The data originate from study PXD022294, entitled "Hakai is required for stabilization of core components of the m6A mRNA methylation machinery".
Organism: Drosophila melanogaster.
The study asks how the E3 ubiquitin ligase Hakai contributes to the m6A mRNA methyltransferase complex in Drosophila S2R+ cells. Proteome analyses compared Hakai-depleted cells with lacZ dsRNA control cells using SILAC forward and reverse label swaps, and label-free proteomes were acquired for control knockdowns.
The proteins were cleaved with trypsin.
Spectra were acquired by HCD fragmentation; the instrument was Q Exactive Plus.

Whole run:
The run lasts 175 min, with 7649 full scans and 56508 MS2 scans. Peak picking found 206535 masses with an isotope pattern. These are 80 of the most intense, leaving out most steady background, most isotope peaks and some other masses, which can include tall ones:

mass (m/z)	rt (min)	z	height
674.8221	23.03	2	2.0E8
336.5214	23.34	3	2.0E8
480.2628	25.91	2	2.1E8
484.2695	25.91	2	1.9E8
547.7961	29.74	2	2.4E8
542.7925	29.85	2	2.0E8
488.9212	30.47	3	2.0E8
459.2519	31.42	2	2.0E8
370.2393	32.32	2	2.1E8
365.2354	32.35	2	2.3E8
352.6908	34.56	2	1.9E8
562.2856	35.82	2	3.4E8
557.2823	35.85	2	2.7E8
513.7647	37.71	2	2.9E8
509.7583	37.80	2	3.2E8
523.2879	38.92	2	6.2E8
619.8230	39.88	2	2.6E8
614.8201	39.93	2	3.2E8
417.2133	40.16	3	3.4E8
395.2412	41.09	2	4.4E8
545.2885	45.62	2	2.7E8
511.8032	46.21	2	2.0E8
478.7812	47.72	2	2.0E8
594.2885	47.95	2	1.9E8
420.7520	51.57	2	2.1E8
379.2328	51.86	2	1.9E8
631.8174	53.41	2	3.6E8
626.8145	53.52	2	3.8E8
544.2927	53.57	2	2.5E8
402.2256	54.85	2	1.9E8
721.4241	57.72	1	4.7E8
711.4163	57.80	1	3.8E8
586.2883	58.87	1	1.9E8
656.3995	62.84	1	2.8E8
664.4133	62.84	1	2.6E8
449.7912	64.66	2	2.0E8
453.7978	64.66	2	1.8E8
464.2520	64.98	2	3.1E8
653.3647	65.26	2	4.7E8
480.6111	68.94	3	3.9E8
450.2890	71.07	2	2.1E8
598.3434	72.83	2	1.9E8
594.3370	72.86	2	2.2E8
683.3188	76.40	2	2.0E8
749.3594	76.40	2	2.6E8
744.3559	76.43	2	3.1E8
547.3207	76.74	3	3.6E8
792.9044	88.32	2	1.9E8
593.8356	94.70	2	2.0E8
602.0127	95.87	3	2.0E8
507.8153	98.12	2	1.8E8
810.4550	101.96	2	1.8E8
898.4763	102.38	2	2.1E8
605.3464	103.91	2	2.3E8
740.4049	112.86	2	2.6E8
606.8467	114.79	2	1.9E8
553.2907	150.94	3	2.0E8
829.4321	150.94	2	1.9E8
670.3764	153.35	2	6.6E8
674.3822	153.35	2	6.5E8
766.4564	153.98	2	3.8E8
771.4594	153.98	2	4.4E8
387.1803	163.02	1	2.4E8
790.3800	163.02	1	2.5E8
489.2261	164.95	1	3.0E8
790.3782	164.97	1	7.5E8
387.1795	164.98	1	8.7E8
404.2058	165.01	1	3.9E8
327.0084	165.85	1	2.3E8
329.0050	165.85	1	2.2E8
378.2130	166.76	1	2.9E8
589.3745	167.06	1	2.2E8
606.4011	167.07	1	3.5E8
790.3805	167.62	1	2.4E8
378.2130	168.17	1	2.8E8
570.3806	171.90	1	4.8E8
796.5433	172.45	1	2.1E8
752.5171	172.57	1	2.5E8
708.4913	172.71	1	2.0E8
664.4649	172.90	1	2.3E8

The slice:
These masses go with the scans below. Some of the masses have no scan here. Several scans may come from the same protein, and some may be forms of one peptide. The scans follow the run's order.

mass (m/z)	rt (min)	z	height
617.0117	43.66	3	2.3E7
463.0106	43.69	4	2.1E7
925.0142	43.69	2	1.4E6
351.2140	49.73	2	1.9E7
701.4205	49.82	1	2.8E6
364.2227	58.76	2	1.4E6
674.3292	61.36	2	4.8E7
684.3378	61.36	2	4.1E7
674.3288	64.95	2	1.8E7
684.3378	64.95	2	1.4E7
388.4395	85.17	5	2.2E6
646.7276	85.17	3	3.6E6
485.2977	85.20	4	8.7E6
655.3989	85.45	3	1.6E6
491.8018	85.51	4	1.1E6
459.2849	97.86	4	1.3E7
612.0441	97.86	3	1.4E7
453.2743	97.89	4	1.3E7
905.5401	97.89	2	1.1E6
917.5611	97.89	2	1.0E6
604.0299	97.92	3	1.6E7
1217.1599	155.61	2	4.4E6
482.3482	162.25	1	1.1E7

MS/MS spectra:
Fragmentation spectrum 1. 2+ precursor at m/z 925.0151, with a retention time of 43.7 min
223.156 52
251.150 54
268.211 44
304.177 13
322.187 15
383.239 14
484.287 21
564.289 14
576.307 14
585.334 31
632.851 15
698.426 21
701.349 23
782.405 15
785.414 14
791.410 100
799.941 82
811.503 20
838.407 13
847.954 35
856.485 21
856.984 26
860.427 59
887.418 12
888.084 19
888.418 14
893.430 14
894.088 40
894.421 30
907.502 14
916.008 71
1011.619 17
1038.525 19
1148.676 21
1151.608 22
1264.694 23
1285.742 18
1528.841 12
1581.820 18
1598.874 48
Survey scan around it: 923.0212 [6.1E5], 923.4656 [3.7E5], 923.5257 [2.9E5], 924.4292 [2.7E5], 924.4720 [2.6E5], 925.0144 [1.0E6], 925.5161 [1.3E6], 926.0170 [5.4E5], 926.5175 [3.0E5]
Explained peaks: {"223.156": "a2", "251.150": "b2", "268.211": "y2", "304.177": "b3-H2O", "322.187": "b3", "383.239": "y3", "484.287": "y4", "564.289": "b6", "576.307": "b11++", "585.334": "y5", "632.851": "b12++", "701.349": "b7", "782.405": "b15-H2O++", "791.410": "b15++", "799.941": "y15++", "811.503": "y7", "838.407": "b8", "847.954": "b16++", "856.485": "y16++", "856.984": "y16++ M+1", "916.008": "precursor-H2O++", "1011.619": "y9", "1038.525": "b10", "1148.676": "y10", "1151.608": "b11", "1264.694": "b12", "1285.742": "y11", "1581.820": "b15", "1598.874": "y15"}
Peptide candidates:
1. HIAGGQHHTVILTTDLK(+8)	0.99

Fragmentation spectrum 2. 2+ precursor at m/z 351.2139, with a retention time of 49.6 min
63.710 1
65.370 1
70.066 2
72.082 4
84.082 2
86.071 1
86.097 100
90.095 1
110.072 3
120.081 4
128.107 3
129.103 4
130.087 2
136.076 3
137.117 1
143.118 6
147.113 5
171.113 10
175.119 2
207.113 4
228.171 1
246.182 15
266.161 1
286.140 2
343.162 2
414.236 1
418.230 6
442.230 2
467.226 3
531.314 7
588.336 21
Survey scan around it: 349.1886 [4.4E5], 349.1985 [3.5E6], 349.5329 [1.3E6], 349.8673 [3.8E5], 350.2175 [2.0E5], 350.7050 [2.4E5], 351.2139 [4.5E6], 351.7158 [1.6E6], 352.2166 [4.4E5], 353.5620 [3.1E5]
Explained peaks: {"72.082": "Imm-V", "84.082": "Imm-K-NH3", "86.097": "Imm-L/I", "129.103": "y1-H2O", "130.087": "y1-NH3", "143.118": "a2", "147.113": "y1", "171.113": "b2", "228.171": "y2-H2O", "246.182": "y2", "266.161": "y5++", "286.140": "int. LGD", "343.162": "int. GLGD", "418.230": "y4", "531.314": "y5", "588.336": "y6"}
Peptide candidates:
1. LGLGDVK	0.99

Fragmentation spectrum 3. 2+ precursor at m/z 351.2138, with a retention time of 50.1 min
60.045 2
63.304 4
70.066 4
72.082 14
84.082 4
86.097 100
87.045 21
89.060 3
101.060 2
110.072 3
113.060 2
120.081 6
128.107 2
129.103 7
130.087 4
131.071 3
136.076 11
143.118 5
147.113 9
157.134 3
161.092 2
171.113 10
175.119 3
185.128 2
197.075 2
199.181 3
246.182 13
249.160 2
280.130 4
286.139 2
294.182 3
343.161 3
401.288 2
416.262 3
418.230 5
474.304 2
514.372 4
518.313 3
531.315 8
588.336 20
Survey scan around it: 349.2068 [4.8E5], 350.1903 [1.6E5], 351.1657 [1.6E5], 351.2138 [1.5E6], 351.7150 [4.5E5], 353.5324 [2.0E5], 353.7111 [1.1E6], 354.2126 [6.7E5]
Same precursor as scan 2 and at about the same time. Recurring here: that scan's b2, y1, y2, y4, y5 and y6.
Explained peaks: {"72.082": "Imm-V", "84.082": "Imm-K-NH3", "86.097": "Imm-L/I", "129.103": "y1-H2O", "130.087": "y1-NH3", "143.118": "a2", "147.113": "y1", "171.113": "b2", "246.182": "y2", "286.139": "int. LGD", "343.161": "int. GLGD", "418.230": "y4", "531.315": "y5", "588.336": "y6"}
Peptide candidates:
1. LGLGDVK	0.99

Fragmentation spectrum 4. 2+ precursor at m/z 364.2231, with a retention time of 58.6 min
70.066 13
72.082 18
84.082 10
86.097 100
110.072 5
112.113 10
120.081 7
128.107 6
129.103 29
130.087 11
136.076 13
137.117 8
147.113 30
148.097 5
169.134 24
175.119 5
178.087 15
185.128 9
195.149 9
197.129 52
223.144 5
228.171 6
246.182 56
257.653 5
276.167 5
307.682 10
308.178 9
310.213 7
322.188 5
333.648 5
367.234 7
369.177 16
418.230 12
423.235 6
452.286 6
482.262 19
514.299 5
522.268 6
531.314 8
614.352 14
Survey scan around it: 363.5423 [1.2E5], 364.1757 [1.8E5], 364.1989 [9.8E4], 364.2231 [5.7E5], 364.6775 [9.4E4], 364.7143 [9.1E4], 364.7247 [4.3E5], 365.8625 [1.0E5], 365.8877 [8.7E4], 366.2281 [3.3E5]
Explained peaks: -
Peptide candidates: unassigned

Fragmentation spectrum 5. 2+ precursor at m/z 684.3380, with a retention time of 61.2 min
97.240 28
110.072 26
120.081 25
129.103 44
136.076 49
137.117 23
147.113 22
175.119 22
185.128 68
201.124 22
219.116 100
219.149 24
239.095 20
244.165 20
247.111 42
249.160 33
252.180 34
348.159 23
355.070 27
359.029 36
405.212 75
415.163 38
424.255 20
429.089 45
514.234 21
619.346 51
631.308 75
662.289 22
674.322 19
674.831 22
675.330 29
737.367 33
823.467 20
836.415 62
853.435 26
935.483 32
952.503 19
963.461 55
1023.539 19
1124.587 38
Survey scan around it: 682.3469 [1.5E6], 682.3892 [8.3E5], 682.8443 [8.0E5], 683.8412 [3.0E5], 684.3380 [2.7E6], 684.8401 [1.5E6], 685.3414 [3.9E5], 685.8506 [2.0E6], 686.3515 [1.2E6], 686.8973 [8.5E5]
Explained peaks: {"136.076": "Imm-Y", "185.128": "y1", "405.212": "y3", "415.163": "b3", "514.234": "b4", "631.308": "y5", "675.330": "precursor-H2O++", "737.367": "b6", "963.461": "b8"}
Peptide candidates:
1. C(nem)SVVGR(+10)PEYGR(+10)	0.99

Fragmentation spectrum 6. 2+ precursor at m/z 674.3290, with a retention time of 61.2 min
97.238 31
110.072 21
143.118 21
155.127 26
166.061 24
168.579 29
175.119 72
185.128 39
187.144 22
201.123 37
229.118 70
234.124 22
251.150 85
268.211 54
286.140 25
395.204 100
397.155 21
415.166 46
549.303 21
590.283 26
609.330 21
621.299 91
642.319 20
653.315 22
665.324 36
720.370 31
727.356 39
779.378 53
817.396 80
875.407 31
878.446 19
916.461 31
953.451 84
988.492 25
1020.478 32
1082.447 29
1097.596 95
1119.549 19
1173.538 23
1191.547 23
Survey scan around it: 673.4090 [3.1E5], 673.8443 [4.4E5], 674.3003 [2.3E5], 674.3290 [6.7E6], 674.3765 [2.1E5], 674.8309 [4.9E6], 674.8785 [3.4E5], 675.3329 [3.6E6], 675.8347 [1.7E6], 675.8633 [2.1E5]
Explained peaks: {"175.119": "y1", "395.204": "y3", "397.155": "b3-H2O", "415.166": "b3", "621.299": "y5", "665.324": "precursor-H2O++", "727.356": "b6", "817.396": "y7-NH3", "916.461": "y8-NH3", "953.451": "b8", "1173.538": "b10"}
Peptide candidates:
1. C(nem)SVVGRPEYGR	0.90

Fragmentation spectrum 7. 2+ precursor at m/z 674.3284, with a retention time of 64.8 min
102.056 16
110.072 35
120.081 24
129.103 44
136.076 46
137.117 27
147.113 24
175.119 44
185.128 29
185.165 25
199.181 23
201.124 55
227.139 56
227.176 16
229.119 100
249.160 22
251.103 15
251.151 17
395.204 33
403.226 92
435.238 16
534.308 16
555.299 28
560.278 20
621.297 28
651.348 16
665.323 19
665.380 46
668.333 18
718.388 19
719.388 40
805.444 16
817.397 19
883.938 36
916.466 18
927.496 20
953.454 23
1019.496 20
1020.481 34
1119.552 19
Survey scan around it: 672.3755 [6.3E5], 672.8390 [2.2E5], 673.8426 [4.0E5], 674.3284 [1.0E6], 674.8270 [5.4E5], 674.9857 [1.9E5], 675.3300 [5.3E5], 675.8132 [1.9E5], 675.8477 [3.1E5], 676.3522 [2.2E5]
The same precursor as scan 6, but 4 min later. Recurring here: scan 6's b8, y1, y3 and y5.
Explained peaks: {"102.056": "Imm-E", "136.076": "Imm-Y", "175.119": "y1", "395.204": "y3", "621.297": "y5", "665.323": "precursor-H2O++", "817.397": "y7-NH3", "916.466": "y8-NH3", "953.454": "b8"}
Peptide candidates:
1. C(nem)SVVGRPEYGR	0.90

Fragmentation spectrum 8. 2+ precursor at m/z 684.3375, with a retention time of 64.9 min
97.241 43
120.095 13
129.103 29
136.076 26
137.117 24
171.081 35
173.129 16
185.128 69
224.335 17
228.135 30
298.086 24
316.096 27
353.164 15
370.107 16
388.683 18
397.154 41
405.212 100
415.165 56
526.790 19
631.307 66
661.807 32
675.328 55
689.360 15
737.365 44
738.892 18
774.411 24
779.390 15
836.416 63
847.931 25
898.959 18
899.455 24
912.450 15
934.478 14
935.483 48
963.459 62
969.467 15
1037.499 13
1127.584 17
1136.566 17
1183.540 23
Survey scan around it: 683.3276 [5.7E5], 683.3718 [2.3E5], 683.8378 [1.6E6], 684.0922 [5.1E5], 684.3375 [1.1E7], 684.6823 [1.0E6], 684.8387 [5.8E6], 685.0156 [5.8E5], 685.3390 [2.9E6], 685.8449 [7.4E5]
Same precursor as scan 5, but 4 min later. Shared peaks include that scan's b3, b6, b8, y1, y3 and y5.
Explained peaks: {"136.076": "Imm-Y", "185.128": "y1", "298.086": "b2-H2O", "316.096": "b2", "397.154": "b3-H2O", "405.212": "y3", "415.165": "b3", "526.790": "y9++", "631.307": "y5", "675.328": "precursor-H2O++", "737.365": "b6", "963.459": "b8", "1183.540": "b10"}
Peptide candidates:
1. C(nem)SVVGR(+10)PEYGR(+10)	0.99

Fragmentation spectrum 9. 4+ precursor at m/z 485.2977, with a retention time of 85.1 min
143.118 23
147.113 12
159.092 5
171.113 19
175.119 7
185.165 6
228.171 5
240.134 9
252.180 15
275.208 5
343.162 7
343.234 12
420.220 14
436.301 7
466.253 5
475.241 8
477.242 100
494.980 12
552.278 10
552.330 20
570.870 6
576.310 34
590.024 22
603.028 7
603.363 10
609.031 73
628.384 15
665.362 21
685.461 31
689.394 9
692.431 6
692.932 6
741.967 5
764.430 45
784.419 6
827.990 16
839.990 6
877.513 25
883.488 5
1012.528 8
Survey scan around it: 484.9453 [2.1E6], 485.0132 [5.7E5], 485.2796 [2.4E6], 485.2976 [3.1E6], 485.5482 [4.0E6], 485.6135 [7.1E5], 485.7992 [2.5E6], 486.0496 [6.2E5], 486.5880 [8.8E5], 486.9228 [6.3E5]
Explained peaks: {"143.118": "a2", "147.113": "y1", "171.113": "b2", "228.171": "int. VK", "275.208": "y2", "343.162": "int. GLGD", "343.234": "y6++", "494.980": "y13+++", "552.330": "y15+++", "570.870": "y10++", "590.024": "y16+++", "609.031": "y17+++", "628.384": "y11++", "685.461": "y6", "692.431": "y12++", "692.932": "y12++ M+1", "741.967": "y13++", "827.990": "y15++"}
Peptide candidates:
1. LGLGDVKDVVEKPTIVKK	0.99
Another precursor seems to contribute: SVIHDIVLVGGSTR, 3+, precursor 484.94. Ions: y1 175.119, y4 420.220, y5 477.242, b5 552.278, y6 576.310, b6 665.362, y7 689.394, b7 764.430, b8 877.513

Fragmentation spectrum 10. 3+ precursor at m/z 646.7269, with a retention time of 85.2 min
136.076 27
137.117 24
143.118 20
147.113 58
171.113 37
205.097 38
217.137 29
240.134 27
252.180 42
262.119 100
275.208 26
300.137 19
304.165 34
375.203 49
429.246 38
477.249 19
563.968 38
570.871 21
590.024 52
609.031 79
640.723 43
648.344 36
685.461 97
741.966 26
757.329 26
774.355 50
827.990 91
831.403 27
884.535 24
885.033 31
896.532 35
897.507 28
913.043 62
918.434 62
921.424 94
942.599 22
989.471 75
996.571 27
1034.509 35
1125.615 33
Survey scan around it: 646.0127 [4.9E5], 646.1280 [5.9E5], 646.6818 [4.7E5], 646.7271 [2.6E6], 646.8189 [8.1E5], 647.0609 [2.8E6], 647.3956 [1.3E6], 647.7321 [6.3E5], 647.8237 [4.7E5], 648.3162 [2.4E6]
The same neutral mass as scan 9, in a different charge state and at about the same time. The peaks in common include that scan's y1, y2, y6, y10++, y13++, y15++, y16+++ and y17+++.
Explained peaks: {"143.118": "a2", "147.113": "y1", "171.113": "b2", "275.208": "y2", "570.871": "y10++", "590.024": "y16+++", "609.031": "y17+++", "640.723": "precursor-H2O+++", "685.461": "y6", "741.966": "y13++", "827.990": "y15++", "884.535": "y16++", "885.033": "y16++ M+1", "896.532": "b17++", "897.507": "b9", "913.043": "y17++", "942.599": "y8", "996.571": "b10", "1125.615": "b11"}
Peptide candidates:
1. LGLGDVKDVVEKPTIVKK	0.99

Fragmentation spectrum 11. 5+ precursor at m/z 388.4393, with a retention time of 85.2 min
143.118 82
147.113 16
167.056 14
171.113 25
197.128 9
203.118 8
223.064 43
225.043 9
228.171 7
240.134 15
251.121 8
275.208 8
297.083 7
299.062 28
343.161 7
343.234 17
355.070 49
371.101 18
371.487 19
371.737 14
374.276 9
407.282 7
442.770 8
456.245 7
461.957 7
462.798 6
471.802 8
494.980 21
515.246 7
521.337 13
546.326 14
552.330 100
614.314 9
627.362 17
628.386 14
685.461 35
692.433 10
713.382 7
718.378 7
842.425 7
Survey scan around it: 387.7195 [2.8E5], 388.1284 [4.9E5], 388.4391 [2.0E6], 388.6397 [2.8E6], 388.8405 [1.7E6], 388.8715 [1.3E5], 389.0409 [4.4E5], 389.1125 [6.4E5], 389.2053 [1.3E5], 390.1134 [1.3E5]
The same neutral mass as scan 10, at another charge and at about the same time. Recurring here: that scan's b2, y1, y2 and y6.
Explained peaks: {"143.118": "a2", "147.113": "y1", "171.113": "b2", "228.171": "int. VK", "275.208": "y2", "343.161": "int. GLGD", "343.234": "y6++", "374.276": "y3", "407.282": "y7++", "456.245": "b5", "461.957": "y12+++", "462.798": "y8-H2O++", "471.802": "y8++", "494.980": "y13+++", "521.337": "y9++", "552.330": "y15+++", "627.362": "b12++", "628.386": "y11++", "685.461": "y6", "692.433": "y12++"}
Peptide candidates:
1. LGLGDVKDVVEKPTIVKK	0.99

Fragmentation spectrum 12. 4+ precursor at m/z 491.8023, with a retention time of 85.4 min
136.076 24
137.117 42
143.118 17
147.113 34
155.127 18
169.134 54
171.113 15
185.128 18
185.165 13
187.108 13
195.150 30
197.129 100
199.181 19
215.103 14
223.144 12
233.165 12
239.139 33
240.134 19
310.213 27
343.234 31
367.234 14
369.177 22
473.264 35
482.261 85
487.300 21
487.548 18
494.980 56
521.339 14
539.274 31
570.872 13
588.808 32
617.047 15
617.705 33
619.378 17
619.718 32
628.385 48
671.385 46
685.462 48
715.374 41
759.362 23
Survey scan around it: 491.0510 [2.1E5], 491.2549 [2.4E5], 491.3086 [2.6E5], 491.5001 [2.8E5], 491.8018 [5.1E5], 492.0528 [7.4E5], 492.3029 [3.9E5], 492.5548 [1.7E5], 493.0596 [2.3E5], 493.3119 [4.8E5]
Relative to scan 9, this peptide measures about 26.02 Da heavier. Shared peaks include scan 9's y1, y6, y6++, y10++, y11++ and y13+++. Shifted by that mass: scan 9's b2 to 197.129.
Explained peaks: {"143.118": "int. GL-CO", "147.113": "y1", "169.134": "a2", "171.113": "int. GL", "187.108": "int. DV-CO", "197.129": "b2", "215.103": "int. DV", "310.213": "b3", "343.234": "y6++", "367.234": "b4", "482.261": "b5", "487.300": "precursor-H2O++++", "487.548": "precursor-NH3++++", "494.980": "y13+++", "521.339": "y9++", "570.872": "y10++", "619.378": "y11-H2O++", "628.385": "y11++", "685.462": "y6"}
Peptide candidates:
1. (+26)-LGLGDVKDVVEKPTIVKK	0.90

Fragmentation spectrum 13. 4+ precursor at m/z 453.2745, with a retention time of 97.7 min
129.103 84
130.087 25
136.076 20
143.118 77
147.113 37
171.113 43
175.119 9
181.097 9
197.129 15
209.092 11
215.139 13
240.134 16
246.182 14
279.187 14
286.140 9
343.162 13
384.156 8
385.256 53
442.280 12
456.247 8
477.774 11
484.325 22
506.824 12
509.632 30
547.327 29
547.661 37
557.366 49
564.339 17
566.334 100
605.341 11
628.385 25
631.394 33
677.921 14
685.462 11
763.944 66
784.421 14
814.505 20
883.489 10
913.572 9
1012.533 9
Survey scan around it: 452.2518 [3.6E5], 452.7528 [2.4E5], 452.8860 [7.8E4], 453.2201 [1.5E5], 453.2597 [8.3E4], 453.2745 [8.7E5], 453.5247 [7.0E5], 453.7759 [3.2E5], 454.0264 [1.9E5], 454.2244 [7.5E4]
Against scan 10, this peptide measures about 128.09 Da lighter. Recurring here: that scan's b2 and y1. Shifted by that mass, divided by the ion's charge: scan 10's y6 to 557.366 (y5 here), y8 to 814.505 (y7 here), y10++ to 506.824 (y9++ here), y13++ to 677.921 (y12++ here), y15++ to 763.944 (y14++ here).
Explained peaks: {"129.103": "y1-H2O", "130.087": "y1-NH3", "143.118": "a2", "147.113": "y1", "171.113": "b2", "197.129": "int. TI-H2O", "215.139": "int. TI", "246.182": "y2", "279.187": "y5++", "286.140": "int. LGD", "343.162": "int. GLGD", "456.247": "b5", "506.824": "y9++", "509.632": "y14+++", "547.327": "y15+++", "547.661": "y15+++ M+1", "557.366": "y5", "564.339": "y10++", "566.334": "y16+++", "628.385": "y11++", "677.921": "y12++", "685.462": "y6", "763.944": "y14++", "814.505": "y7", "913.572": "y8"}
Peptide candidates:
1. LGLGDVKDVVEKPTIVK	0.99

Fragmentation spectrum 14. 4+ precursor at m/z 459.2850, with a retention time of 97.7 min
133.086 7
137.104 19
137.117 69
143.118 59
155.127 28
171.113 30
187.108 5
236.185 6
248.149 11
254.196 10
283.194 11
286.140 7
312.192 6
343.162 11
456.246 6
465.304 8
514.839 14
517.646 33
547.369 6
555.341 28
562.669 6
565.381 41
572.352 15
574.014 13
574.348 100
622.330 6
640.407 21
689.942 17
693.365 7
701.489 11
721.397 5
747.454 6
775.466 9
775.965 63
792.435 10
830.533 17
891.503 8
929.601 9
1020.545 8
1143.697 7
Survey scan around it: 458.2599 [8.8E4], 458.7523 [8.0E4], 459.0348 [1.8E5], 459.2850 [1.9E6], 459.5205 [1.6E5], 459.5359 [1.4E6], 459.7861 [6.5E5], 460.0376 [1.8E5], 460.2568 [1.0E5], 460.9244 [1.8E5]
Against scan 13, the neutral mass is about 24.04 Da heavier. The peaks in common include that scan's b2 and b5. Moved by the same mass, divided by the ion's charge: scan 13's y11++ to 640.407, y12++ to 689.942, y14++ to 775.965, y14+++ to 517.646, y15+++ to 555.341.
Explained peaks: {"137.117": "y1-H2O", "143.118": "a2", "155.127": "y1", "171.113": "b2", "236.185": "y2-H2O", "254.196": "y2", "283.194": "y5++", "286.140": "int. LGD", "312.192": "int. PTI", "343.162": "int. GLGD", "456.246": "b5", "465.304": "y8++", "514.839": "y9++", "517.646": "y14+++", "547.369": "y5-H2O", "555.341": "y15+++", "565.381": "y5", "572.352": "y10++", "574.348": "y16+++", "640.407": "y11++", "689.942": "y12++", "701.489": "y6", "747.454": "y13++", "775.965": "y14++", "830.533": "y7", "929.601": "y8", "1143.697": "y10"}
Peptide candidates:
1. LGLGDVK(+8)DVVEK(+8)PTIVK(+8)	0.99

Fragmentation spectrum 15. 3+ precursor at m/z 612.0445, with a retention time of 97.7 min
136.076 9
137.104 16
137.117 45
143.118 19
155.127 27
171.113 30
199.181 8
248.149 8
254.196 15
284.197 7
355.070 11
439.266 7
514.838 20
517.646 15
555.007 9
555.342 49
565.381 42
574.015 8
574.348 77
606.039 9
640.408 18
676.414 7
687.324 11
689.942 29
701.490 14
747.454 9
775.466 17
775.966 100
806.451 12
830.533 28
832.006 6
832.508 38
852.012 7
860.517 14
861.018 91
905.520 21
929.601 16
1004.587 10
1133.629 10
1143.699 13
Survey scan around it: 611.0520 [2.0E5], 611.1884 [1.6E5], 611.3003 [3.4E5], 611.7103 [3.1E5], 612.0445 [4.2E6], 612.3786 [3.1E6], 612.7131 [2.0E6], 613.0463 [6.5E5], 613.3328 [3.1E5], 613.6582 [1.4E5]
Same neutral mass as scan 14, in a different charge state and at about the same time. Shared peaks include scan 14's y10, y11++, y12++, y13++, y14++, y14+++, y15+++ and y16+++.
Explained peaks: {"137.117": "y1-H2O", "143.118": "a2", "155.127": "y1", "171.113": "b2", "254.196": "y2", "284.197": "b3", "514.838": "y9++", "517.646": "y14+++", "555.342": "y15+++", "565.381": "y5", "574.348": "y16+++", "606.039": "precursor-H2O+++", "640.408": "y11++", "689.942": "y12++", "701.490": "y6", "747.454": "y13++", "775.966": "y14++", "806.451": "b8", "830.533": "y7", "832.508": "y15++", "852.012": "y16-H2O++", "861.018": "y16++", "905.520": "b9", "929.601": "y8", "1004.587": "b10", "1133.629": "b11", "1143.699": "y10"}
Peptide candidates:
1. LGLGDVK(+8)DVVEK(+8)PTIVK(+8)	0.99

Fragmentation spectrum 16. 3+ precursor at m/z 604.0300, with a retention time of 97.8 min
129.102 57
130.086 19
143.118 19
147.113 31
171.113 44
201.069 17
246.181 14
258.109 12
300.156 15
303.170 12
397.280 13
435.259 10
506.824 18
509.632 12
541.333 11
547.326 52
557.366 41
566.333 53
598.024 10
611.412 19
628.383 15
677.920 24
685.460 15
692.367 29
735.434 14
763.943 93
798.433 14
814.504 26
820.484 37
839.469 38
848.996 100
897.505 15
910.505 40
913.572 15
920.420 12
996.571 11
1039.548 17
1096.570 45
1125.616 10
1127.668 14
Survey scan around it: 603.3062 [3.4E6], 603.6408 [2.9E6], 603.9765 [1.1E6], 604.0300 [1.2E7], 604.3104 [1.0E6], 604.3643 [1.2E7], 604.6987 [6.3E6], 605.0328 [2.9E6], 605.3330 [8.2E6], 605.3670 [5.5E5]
Same neutral mass as scan 13, in a different charge state and at about the same time. The peaks in common include that scan's y8, y9++, y11++, y12++, y14++, y14+++, y15+++ and y16+++.
Explained peaks: {"129.102": "y1-H2O", "130.086": "y1-NH3", "143.118": "a2", "147.113": "y1", "171.113": "b2", "246.181": "y2", "506.824": "y9++", "509.632": "y14+++", "547.326": "y15+++", "557.366": "y5", "566.333": "y16+++", "598.024": "precursor-H2O+++", "628.383": "y11++", "677.920": "y12++", "685.460": "y6", "735.434": "y13++", "763.943": "y14++", "798.433": "b8", "814.504": "y7", "820.484": "y15++", "848.996": "y16++", "897.505": "b9", "913.572": "y8", "996.571": "b10", "1125.616": "b11", "1127.668": "y10"}
Peptide candidates:
1. LGLGDVKDVVEKPTIVK	0.99

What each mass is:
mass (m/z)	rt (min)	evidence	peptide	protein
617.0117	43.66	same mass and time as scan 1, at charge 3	HIAGGQHHTVILTTDLK(+8)	Rcc1
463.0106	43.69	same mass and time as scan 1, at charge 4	HIAGGQHHTVILTTDLK(+8)	Rcc1
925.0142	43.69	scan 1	HIAGGQHHTVILTTDLK(+8)	Rcc1
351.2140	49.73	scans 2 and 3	LGLGDVK	Rcc1
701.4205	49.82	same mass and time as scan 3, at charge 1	LGLGDVK	Rcc1
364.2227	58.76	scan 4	unknown	-
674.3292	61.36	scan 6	C(nem)SVVGRPEYGR	Rcc1
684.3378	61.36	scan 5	C(nem)SVVGR(+10)PEYGR(+10)	Rcc1
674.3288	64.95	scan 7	C(nem)SVVGRPEYGR	Rcc1
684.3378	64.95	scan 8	C(nem)SVVGR(+10)PEYGR(+10)	Rcc1
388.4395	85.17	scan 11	LGLGDVKDVVEKPTIVKK	Rcc1
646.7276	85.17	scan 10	LGLGDVKDVVEKPTIVKK	Rcc1
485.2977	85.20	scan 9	LGLGDVKDVVEKPTIVKK	Rcc1
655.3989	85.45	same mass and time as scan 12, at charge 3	(+26)-LGLGDVKDVVEKPTIVKK	Rcc1
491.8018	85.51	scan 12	(+26)-LGLGDVKDVVEKPTIVKK	Rcc1
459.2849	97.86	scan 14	LGLGDVK(+8)DVVEK(+8)PTIVK(+8)	Rcc1
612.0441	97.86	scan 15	LGLGDVK(+8)DVVEK(+8)PTIVK(+8)	Rcc1
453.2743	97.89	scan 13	LGLGDVKDVVEKPTIVK	Rcc1
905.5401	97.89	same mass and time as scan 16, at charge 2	LGLGDVKDVVEKPTIVK	Rcc1
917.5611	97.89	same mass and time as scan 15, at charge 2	LGLGDVK(+8)DVVEK(+8)PTIVK(+8)	Rcc1
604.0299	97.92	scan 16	LGLGDVKDVVEKPTIVK	Rcc1
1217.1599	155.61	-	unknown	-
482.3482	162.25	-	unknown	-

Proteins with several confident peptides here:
- Scans 1, 2, 3, 5, 6, 7, 8, 9, 10, 11, 12, 13, 14, 15 and 16: 5 peptides of Regulator of chromosome condensation (Rcc1, P25171). These scans cover residues 297-342 of its 547 residues.